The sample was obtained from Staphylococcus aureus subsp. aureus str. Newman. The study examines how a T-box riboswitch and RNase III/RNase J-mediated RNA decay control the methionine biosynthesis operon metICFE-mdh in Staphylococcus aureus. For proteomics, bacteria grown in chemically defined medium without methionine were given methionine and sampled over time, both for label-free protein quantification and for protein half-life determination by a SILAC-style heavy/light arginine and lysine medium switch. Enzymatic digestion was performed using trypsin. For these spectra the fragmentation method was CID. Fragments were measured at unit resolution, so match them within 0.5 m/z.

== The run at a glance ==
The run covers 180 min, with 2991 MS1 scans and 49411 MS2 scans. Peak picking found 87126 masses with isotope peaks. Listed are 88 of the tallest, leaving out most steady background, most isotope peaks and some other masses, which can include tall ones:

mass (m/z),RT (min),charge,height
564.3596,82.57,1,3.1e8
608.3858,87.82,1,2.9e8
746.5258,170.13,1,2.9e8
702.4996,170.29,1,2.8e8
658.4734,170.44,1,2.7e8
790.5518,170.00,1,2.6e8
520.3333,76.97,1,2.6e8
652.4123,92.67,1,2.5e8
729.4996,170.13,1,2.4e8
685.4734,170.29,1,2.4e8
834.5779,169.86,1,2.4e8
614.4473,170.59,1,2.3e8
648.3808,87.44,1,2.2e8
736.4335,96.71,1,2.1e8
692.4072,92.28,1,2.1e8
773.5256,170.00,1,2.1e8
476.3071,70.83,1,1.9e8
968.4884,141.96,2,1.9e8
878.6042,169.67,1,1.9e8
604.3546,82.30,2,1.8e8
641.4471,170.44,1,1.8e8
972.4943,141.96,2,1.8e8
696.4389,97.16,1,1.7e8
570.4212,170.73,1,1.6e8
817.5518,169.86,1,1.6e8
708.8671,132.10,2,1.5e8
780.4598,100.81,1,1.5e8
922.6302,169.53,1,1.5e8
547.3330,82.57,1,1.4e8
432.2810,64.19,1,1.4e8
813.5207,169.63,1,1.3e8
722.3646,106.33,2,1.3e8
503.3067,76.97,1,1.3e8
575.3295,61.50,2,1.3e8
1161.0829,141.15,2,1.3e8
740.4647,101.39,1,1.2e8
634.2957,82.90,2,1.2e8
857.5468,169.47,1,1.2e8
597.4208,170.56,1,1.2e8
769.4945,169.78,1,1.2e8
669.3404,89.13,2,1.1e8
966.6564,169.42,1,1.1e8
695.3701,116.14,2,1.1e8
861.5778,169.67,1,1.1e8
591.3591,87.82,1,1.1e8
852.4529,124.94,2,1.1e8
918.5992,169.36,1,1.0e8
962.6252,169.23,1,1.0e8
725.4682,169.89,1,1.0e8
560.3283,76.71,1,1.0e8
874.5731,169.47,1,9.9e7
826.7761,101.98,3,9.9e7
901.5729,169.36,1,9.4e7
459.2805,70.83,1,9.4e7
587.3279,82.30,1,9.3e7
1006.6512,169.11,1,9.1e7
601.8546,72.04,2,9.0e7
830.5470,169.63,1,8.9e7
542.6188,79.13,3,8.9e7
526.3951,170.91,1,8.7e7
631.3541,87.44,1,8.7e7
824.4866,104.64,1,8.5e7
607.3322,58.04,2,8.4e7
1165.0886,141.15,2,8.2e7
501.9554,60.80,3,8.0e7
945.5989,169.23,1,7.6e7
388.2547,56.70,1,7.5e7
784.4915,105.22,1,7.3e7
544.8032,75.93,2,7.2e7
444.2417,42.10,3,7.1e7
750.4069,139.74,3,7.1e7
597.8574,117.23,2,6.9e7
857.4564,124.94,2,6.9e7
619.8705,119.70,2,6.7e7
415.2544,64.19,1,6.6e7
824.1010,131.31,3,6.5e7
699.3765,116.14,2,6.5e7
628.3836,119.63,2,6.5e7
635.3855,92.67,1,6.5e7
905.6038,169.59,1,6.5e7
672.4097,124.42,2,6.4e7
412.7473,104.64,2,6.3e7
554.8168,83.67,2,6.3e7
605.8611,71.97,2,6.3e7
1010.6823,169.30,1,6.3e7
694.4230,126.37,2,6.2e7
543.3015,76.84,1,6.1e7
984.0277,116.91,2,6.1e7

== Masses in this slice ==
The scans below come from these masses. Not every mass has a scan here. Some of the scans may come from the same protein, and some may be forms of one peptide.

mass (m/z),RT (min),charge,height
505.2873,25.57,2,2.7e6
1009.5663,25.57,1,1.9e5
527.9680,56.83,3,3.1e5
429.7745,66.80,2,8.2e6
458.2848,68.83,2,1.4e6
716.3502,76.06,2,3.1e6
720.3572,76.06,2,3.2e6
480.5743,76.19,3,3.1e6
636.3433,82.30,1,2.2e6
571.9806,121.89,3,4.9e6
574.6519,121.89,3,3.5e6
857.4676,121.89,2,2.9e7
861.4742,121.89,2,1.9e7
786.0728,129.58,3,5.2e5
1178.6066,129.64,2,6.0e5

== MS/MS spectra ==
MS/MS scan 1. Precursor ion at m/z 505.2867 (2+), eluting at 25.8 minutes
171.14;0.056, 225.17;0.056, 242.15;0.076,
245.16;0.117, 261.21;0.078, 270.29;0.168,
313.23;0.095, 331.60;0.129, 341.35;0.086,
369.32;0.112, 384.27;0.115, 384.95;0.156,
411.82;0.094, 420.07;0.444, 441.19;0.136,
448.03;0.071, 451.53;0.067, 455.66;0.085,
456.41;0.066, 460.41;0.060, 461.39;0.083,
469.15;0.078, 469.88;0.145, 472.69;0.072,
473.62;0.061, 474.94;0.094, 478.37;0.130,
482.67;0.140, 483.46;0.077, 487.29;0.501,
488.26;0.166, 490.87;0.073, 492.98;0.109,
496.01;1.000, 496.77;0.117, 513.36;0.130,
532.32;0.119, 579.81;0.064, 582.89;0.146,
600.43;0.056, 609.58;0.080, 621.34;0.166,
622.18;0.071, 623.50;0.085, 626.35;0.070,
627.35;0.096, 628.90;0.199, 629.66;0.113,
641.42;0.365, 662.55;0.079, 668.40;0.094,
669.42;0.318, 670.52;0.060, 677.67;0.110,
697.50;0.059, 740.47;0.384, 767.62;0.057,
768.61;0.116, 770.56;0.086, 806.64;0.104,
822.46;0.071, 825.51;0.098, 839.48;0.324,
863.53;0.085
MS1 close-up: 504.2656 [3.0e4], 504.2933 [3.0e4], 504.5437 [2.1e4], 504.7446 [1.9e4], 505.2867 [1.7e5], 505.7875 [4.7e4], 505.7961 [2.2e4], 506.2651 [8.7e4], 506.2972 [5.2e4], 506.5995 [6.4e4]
Ions assigned:
mz,ion
313.23,y2
384.27,y3
513.36,y4
641.42,y5
740.47,y6
839.48,y7
420.07,y7(2+)
469.88,y8(2+)
171.14,b2
270.29,b3
369.32,b4
626.35,b6
697.50,b7
825.51,b8
822.46,y7-17
341.35,a4
496.01,parent-18(2+)
Candidate peptides:
- AVVVQEAQR[Label:13C(6)15N(4)], 0.99
Source protein: Pyruvate dehydrogenase E1 component subunit beta (pdhB, P0A0A3)

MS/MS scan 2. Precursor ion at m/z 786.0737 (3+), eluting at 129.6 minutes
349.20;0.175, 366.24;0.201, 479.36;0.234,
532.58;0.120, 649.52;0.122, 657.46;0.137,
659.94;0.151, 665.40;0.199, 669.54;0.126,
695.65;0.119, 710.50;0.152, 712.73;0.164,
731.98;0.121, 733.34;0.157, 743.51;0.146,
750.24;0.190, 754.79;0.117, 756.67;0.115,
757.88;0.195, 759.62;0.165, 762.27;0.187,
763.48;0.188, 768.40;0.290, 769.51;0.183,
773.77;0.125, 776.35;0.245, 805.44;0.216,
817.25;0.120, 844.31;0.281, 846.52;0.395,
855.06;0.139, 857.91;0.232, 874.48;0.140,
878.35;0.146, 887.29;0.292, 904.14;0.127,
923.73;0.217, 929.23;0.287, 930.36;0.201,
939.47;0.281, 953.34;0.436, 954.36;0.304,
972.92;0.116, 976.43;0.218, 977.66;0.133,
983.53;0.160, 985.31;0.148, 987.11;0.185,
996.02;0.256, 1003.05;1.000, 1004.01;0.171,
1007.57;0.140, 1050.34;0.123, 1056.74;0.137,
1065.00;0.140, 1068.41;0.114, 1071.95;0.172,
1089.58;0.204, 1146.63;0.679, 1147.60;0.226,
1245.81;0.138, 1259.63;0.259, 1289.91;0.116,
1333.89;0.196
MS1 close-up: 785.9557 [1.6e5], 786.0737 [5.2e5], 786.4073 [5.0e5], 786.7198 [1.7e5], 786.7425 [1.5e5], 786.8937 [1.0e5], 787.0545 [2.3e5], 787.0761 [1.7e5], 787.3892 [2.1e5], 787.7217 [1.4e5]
Ions assigned:
mz,ion
366.24,y3
479.36,y4
665.40,y5
878.35,y7
1007.57,y8
776.35,y13(2+)
857.91,y14(2+)
805.44,b8
846.52,b16(2+)
939.47,b17(2+)
996.02,b18(2+)
349.20,y3-17
Candidate peptides:
- VAAADTIYPFTQAENVWLPNK[Label:13C(6)15N(2)], 0.90
Source protein: Pyruvate dehydrogenase E1 component subunit beta (pdhB, P0A0A3)

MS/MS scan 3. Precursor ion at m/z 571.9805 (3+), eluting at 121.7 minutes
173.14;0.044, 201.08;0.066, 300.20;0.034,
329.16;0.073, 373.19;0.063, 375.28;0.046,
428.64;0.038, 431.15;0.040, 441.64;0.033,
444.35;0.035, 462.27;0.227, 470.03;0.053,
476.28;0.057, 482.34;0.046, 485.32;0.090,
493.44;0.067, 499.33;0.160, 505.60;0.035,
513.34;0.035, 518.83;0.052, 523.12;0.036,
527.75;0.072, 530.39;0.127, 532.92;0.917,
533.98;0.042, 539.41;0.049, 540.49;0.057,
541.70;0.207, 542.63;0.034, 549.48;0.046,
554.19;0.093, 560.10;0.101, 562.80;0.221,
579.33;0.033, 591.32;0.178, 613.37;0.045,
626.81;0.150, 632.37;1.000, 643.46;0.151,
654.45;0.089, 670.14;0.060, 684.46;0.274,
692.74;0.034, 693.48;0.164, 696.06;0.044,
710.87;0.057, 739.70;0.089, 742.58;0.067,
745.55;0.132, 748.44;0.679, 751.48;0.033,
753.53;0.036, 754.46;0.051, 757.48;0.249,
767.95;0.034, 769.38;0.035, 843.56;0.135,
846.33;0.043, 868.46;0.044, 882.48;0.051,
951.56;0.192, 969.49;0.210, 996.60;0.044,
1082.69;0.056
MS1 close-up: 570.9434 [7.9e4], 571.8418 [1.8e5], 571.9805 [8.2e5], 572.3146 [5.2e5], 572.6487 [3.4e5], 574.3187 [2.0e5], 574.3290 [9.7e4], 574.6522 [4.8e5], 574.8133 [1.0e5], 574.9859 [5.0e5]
Ions assigned:
mz,ion
375.28,y3
462.27,y4
632.37,y6
745.55,y7
373.19,y7(2+)
693.48,y13(2+)
757.48,y14(2+)
201.08,b2
329.16,b3
539.41,b5
654.45,b6
753.53,b7
868.46,b8
969.49,b9
485.32,b9(2+)
1082.69,b10
541.70,b10(2+)
591.32,b11(2+)
626.81,b12(2+)
444.35,y4-18
684.46,y13-18(2+)
748.44,y14-18(2+)
951.56,b9-18
476.28,b9-18(2+)
532.92,b10-18(2+)
710.87,b14-18(2+)
173.14,a2
Candidate peptides:
- TVQPIDVDTIVASVEK, 0.99
Source protein: Pyruvate dehydrogenase E1 component subunit beta (pdhB, P0A0A3)

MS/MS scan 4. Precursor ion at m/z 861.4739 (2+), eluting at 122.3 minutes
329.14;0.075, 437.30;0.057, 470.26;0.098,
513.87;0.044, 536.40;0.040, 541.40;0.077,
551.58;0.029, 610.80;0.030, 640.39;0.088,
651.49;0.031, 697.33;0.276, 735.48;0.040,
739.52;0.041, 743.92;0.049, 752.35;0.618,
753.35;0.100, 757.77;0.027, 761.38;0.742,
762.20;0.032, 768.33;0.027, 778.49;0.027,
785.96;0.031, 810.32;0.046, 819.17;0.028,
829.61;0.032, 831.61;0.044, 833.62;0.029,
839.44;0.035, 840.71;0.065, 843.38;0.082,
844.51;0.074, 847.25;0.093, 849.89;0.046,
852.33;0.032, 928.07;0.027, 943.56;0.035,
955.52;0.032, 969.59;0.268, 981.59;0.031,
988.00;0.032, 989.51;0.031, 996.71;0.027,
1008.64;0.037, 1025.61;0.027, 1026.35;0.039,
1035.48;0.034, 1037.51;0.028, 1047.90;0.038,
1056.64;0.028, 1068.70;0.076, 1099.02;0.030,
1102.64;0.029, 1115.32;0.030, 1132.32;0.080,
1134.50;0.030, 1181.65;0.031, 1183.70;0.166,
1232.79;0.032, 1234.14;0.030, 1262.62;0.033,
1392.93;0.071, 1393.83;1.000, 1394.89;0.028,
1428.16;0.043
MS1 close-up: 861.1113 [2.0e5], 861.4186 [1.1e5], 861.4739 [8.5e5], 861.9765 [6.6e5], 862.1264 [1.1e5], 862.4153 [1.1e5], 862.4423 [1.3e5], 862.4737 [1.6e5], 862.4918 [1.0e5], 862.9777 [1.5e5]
Compared with scan 3, this peptide measures about 8.01 Da heavier. Recurring here: that scan's b3. Shifted by that mass, divided by the ion's charge: scan 3's y4 to 470.26, y6 to 640.39, y13(2+) to 697.33, y14(2+) to 761.38.
Ions assigned:
mz,ion
470.26,y4
541.40,y5
640.39,y6
969.59,y9
1068.70,y10
1183.70,y11
1393.83,y13
697.33,y13(2+)
761.38,y14(2+)
329.14,b3
1181.65,b11
752.35,y14-18(2+)
1394.89,y13 M+1
Candidate peptides:
- TVQPIDVDTIVASVEK[Label:13C(6)15N(2)], 0.99
Source protein: Pyruvate dehydrogenase E1 component subunit beta (pdhB, P0A0A3)

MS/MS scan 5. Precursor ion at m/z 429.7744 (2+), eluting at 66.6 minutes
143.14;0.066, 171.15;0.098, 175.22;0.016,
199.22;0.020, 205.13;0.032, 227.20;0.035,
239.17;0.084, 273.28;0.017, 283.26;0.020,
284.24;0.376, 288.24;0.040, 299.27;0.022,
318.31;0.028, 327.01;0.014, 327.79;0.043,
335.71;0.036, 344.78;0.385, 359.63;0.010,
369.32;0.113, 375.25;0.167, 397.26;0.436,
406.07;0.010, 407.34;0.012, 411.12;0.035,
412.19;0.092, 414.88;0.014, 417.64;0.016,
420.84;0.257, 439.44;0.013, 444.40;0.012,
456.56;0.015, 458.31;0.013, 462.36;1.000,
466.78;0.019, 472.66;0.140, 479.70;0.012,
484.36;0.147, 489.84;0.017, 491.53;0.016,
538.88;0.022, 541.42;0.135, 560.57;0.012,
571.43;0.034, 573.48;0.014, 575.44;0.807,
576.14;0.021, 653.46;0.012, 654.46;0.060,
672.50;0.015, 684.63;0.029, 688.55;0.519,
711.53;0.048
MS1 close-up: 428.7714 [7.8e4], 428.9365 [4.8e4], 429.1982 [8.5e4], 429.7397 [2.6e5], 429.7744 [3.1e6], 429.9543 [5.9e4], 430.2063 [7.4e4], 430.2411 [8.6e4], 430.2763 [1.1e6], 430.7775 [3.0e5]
Ions assigned:
mz,ion
288.24,y2
375.25,y3
462.36,y4
575.44,y5
688.55,y6
344.78,y6(2+)
171.15,b2
284.24,b3
397.26,b4
484.36,b5
571.43,b6
335.71,y6-18(2+)
143.14,a2
369.32,a4
420.84,parent-18(2+)
Candidate peptides:
- GLLISSIR, 0.99
Source protein: Pyruvate dehydrogenase E1 component subunit beta (pdhB, P0A0A3)

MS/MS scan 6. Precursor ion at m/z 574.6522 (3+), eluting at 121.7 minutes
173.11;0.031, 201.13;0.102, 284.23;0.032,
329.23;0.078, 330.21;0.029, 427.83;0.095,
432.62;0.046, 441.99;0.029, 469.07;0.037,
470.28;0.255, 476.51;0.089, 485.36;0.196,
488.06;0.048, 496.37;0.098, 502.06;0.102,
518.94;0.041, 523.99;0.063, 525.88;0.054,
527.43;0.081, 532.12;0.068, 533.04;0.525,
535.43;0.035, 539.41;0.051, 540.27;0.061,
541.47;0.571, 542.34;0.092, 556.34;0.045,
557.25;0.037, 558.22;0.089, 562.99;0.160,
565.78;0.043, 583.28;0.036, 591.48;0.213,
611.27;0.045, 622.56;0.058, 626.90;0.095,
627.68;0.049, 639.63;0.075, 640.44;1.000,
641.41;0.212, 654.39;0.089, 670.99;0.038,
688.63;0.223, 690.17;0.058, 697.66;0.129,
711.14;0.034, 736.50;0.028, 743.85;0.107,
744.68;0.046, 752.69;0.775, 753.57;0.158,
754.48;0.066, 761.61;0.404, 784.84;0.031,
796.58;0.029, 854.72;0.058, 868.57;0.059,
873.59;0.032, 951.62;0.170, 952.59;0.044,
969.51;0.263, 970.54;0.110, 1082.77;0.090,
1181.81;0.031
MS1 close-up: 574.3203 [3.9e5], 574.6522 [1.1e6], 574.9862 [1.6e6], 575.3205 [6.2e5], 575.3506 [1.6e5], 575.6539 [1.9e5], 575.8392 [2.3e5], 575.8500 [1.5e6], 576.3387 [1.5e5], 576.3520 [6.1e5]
The same neutral mass as scan 4, at another charge. Shared peaks include scan 4's b3, b11, y4, y5, y6, y13(2+) and y14(2+).
Ions assigned:
mz,ion
284.23,y2
470.28,y4
541.47,y5
640.44,y6
854.72,y8
427.83,y8(2+)
697.66,y13(2+)
761.61,y14(2+)
201.13,b2
329.23,b3
539.41,b5
654.39,b6
868.57,b8
1082.77,b10
1181.81,b11
591.48,b11(2+)
626.90,b12(2+)
688.63,y13-18(2+)
752.69,y14-18(2+)
533.04,b10-18(2+)
173.11,a2
476.51,b9-18(2+) or y9-18(2+)
485.36,y9(2+) or b9(2+)
951.62,b9-18 or y9-18
969.51,b9 or y9
542.34,y5 M+1
641.41,y6 M+1
Candidate peptides:
- TVQPIDVDTIVASVEK[Label:13C(6)15N(2)], 0.99
Source protein: Pyruvate dehydrogenase E1 component subunit beta (pdhB, P0A0A3)

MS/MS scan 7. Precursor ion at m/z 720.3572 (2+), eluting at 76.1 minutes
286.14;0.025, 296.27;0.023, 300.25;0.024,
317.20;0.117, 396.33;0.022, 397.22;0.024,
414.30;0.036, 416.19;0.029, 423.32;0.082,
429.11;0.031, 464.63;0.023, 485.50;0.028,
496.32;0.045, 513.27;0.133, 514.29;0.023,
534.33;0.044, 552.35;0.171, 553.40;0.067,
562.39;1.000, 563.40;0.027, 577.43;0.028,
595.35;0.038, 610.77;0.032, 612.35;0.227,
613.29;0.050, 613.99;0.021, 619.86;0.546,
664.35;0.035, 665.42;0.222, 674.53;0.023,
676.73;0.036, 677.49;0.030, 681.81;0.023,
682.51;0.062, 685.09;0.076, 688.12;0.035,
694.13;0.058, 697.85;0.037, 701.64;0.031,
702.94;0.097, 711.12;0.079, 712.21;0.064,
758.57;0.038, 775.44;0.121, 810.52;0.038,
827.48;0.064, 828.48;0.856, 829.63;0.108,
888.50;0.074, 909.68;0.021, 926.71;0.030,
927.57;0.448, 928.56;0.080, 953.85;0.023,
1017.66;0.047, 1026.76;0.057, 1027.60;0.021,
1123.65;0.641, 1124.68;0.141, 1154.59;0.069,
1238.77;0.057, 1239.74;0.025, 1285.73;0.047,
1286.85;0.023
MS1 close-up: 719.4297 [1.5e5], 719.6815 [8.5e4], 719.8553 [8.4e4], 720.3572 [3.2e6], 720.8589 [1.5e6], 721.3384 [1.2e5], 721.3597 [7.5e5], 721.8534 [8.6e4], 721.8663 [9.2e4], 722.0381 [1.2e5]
Ions assigned:
mz,ion
286.14,y2
423.32,y3
552.35,y4
665.42,y5
828.48,y6
927.57,y7
1026.76,y8
1123.65,y9
562.39,y9(2+)
1238.77,y10
619.86,y10(2+)
317.20,b3
414.30,b4
513.27,b5
612.35,b6
775.44,b7
888.50,b8
1017.66,b9
1154.59,b10
1285.73,b11
534.33,y4-18
810.52,y6-18
300.25,b3-17
396.33,b4-18
397.22,b4-17
496.32,b5-17
595.35,b6-17
514.29,b5 M+1
553.40,y4 M+1
613.29,b6 M+1
829.63,y6 M+1
928.56,y7 M+1
1027.60,y8 M+1
1124.68,y9 M+1
1239.74,y10 M+1
1286.85,b11 M+1
Candidate peptides:
- SNDPVVYLEHMK[Label:13C(6)15N(2)], 0.99
Source protein: Pyruvate dehydrogenase E1 component subunit beta (pdhB, P0A0A3)

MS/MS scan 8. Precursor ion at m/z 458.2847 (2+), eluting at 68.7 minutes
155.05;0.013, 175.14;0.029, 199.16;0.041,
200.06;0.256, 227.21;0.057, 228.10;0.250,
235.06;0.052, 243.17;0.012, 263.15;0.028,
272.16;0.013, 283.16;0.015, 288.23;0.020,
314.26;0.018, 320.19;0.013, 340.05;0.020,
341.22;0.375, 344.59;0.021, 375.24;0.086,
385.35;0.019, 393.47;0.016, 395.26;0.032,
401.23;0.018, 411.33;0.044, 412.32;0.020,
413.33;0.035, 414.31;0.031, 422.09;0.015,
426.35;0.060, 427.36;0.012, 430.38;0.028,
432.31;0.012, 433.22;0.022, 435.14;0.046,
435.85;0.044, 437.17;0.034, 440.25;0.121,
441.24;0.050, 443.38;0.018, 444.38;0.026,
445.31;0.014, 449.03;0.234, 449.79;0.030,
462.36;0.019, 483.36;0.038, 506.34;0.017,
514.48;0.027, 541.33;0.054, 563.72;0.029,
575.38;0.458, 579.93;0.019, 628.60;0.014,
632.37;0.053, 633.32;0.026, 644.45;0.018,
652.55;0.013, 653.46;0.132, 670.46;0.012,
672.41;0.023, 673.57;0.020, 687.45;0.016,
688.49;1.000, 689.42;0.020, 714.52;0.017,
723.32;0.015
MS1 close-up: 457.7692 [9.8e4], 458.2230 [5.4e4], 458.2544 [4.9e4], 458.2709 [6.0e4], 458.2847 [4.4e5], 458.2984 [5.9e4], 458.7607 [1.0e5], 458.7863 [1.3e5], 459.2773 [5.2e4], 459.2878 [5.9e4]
Against scan 5, this peptide measures about 57.02 Da heavier. The peaks in common include scan 5's y3, y5 and y6. Shifted by that mass: that scan's b2 to 228.10, b3 to 341.22, b5 to 541.33.
Ions assigned:
mz,ion
175.14,y1
375.24,y3
575.38,y5
688.49,y6
228.10,b2
341.22,b3
541.33,b5
200.06,a2
426.35,a4
449.03,parent-18(2+)
689.42,y6 M+1
Candidate peptides:
- [Carbamidomethyl]-GLLISSIR, 0.85
Source protein: Pyruvate dehydrogenase E1 component subunit beta (pdhB, P0A0A3)

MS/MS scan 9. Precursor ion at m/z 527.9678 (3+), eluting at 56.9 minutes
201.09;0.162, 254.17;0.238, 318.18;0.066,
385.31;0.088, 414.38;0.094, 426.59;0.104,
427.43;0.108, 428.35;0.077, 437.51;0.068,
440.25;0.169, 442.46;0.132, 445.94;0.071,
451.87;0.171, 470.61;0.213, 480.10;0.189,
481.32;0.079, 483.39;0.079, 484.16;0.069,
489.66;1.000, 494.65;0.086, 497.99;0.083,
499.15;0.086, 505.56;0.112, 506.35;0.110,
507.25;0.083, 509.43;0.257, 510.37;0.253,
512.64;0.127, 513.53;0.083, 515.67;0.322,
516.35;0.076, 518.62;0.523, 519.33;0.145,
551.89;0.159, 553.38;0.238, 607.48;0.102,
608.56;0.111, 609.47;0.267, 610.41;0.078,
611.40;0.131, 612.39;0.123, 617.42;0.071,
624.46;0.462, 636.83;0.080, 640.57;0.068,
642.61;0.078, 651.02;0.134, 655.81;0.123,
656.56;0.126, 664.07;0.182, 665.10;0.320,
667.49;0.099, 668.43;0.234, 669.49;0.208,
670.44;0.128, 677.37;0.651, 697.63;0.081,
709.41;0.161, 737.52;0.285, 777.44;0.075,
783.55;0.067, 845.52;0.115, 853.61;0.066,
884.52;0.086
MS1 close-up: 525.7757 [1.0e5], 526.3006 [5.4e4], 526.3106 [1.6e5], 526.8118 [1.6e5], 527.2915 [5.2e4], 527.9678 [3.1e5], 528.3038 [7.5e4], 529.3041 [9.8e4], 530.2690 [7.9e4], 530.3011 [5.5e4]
Ions assigned:
mz,ion
254.17,y2
440.25,y4
553.38,y5
624.46,y6
737.52,y7
437.51,y8(2+)
551.89,y10(2+)
609.47,y11(2+)
677.37,y12(2+)
489.66,y13(3+)
709.41,b6
845.52,b7
515.67,b9(2+)
665.10,b12(2+)
414.38,b7-18(2+)
201.09,a2
Candidate peptides:
- DLK[Label:13C(6)15N(2)]DNDK[Label:13C(6)15N(2)]LALGEVK[Label:13C(6)15N(2)], 0.50
- DLK[Label:13C(6)15N(2)]DNDK[Label:13C(6)15N(2)]IALGEVK[Label:13C(6)15N(2)], 0.50
Source protein: Molybdenum ABC transporter, periplasmic molybdate-binding protein (modA, A0A0H3K9Z9)

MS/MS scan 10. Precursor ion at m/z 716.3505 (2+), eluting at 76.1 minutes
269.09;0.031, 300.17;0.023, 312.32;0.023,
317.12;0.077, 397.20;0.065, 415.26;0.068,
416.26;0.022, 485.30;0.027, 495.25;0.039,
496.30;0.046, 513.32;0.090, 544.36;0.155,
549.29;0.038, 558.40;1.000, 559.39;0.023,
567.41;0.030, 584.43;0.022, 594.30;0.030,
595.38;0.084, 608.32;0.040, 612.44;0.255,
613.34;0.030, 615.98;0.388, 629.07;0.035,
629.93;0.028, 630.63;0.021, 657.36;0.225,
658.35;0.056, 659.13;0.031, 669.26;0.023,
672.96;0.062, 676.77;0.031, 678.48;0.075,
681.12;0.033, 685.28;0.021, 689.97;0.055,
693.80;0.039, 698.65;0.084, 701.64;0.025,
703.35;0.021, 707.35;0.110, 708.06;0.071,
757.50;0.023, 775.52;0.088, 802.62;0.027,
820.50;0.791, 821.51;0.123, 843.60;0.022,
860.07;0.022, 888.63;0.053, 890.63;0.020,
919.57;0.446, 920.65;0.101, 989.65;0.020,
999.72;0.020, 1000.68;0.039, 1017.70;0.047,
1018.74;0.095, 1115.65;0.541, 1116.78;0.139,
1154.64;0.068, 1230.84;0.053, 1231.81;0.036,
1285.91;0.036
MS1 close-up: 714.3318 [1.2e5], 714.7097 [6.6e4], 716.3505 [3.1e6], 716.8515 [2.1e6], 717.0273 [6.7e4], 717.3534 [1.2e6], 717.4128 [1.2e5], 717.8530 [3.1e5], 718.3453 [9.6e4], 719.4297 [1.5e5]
Against scan 7, the neutral mass is about 8.01 Da lighter. Shared peaks include scan 7's b3, b5, b6, b7, b8, b9 and b10. Shifted by that mass: scan 7's y3 to 415.26, y4 to 544.36, y5 to 657.36, y6 to 820.50, y7 to 919.57.
Ions assigned:
mz,ion
415.26,y3
544.36,y4
657.36,y5
820.50,y6
919.57,y7
1018.74,y8
1115.65,y9
558.40,y9(2+)
1230.84,y10
615.98,y10(2+)
672.96,y11(2+)
317.12,b3
513.32,b5
612.44,b6
775.52,b7
888.63,b8
1017.70,b9
1154.64,b10
300.17,b3-17
397.20,b4-17
495.25,b5-18
496.30,b5-17
594.30,b6-18
595.38,b6-17
757.50,b7-18
485.30,a5
584.43,a6
707.35,parent-18(2+)
416.26,y3 M+1
613.34,b6 M+1
658.35,y5 M+1
821.51,y6 M+1
920.65,y7 M+1
1116.78,y9 M+1
1231.81,y10 M+1
Candidate peptides:
- SNDPVVYLEHMK, 0.99
Source protein: Pyruvate dehydrogenase E1 component subunit beta (pdhB, P0A0A3)

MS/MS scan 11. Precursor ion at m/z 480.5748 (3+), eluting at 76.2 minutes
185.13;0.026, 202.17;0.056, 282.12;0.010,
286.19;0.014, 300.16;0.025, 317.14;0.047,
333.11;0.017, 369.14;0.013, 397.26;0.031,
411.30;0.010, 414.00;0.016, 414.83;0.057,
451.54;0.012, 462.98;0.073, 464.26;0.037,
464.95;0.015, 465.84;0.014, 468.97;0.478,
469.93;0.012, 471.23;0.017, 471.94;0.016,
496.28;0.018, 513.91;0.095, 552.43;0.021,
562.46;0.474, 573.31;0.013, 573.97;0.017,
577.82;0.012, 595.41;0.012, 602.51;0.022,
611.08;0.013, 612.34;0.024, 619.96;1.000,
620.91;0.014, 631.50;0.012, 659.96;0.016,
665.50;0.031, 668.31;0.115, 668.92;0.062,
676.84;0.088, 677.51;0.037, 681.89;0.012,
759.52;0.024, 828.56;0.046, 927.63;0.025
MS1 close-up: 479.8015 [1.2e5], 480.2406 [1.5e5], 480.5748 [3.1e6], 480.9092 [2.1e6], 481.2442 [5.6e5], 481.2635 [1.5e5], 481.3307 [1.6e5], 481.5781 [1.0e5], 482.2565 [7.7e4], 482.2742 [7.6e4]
Same neutral mass as scan 7, at another charge and at about the same time. The peaks in common include scan 7's b3, b6, y4, y5, y6, y7, y9(2+) and y10(2+).
Ions assigned:
mz,ion
552.43,y4
665.50,y5
828.56,y6
414.83,y6(2+)
927.63,y7
464.26,y7(2+)
513.91,y8(2+)
562.46,y9(2+)
619.96,y10(2+)
676.84,y11(2+)
202.17,b2
317.14,b3
612.34,b6
185.13,b2-17
300.16,b3-17
397.26,b4-17
668.31,y11-18(2+) or y11-17(2+)
Candidate peptides:
- SNDPVVYLEHMK[Label:13C(6)15N(2)], 0.99
Source protein: Pyruvate dehydrogenase E1 component subunit beta (pdhB, P0A0A3)

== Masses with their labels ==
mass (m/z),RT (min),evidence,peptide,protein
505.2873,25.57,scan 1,AVVVQEAQR[Label:13C(6)15N(4)],pdhB
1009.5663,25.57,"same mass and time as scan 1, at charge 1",AVVVQEAQR[Label:13C(6)15N(4)],pdhB
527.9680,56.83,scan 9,DLK[Label:13C(6)15N(2)]DNDK[Label:13C(6)15N(2)]LALGEVK[Label:13C(6)15N(2)] (I or L uncertain),modA
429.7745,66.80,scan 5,GLLISSIR,pdhB
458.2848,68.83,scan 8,[Carbamidomethyl]-GLLISSIR,pdhB
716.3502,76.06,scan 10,SNDPVVYLEHMK,pdhB
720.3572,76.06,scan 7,SNDPVVYLEHMK[Label:13C(6)15N(2)],pdhB
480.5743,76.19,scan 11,SNDPVVYLEHMK[Label:13C(6)15N(2)],pdhB
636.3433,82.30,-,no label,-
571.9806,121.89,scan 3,TVQPIDVDTIVASVEK,pdhB
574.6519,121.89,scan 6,TVQPIDVDTIVASVEK[Label:13C(6)15N(2)],pdhB
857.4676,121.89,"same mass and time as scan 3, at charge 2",TVQPIDVDTIVASVEK,pdhB
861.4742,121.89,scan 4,TVQPIDVDTIVASVEK[Label:13C(6)15N(2)],pdhB
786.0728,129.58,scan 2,VAAADTIYPFTQAENVWLPNK[Label:13C(6)15N(2)],pdhB
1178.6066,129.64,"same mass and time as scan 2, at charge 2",VAAADTIYPFTQAENVWLPNK[Label:13C(6)15N(2)],pdhB

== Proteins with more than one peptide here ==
- Scans 1, 2, 3, 4, 5, 6, 7, 8, 10 and 11: 5 peptides of Pyruvate dehydrogenase E1 component subunit beta (pdhB, P0A0A3). These scans cover residues 156-175, 238-253, 257-265 and 292-312 of its 325 residues.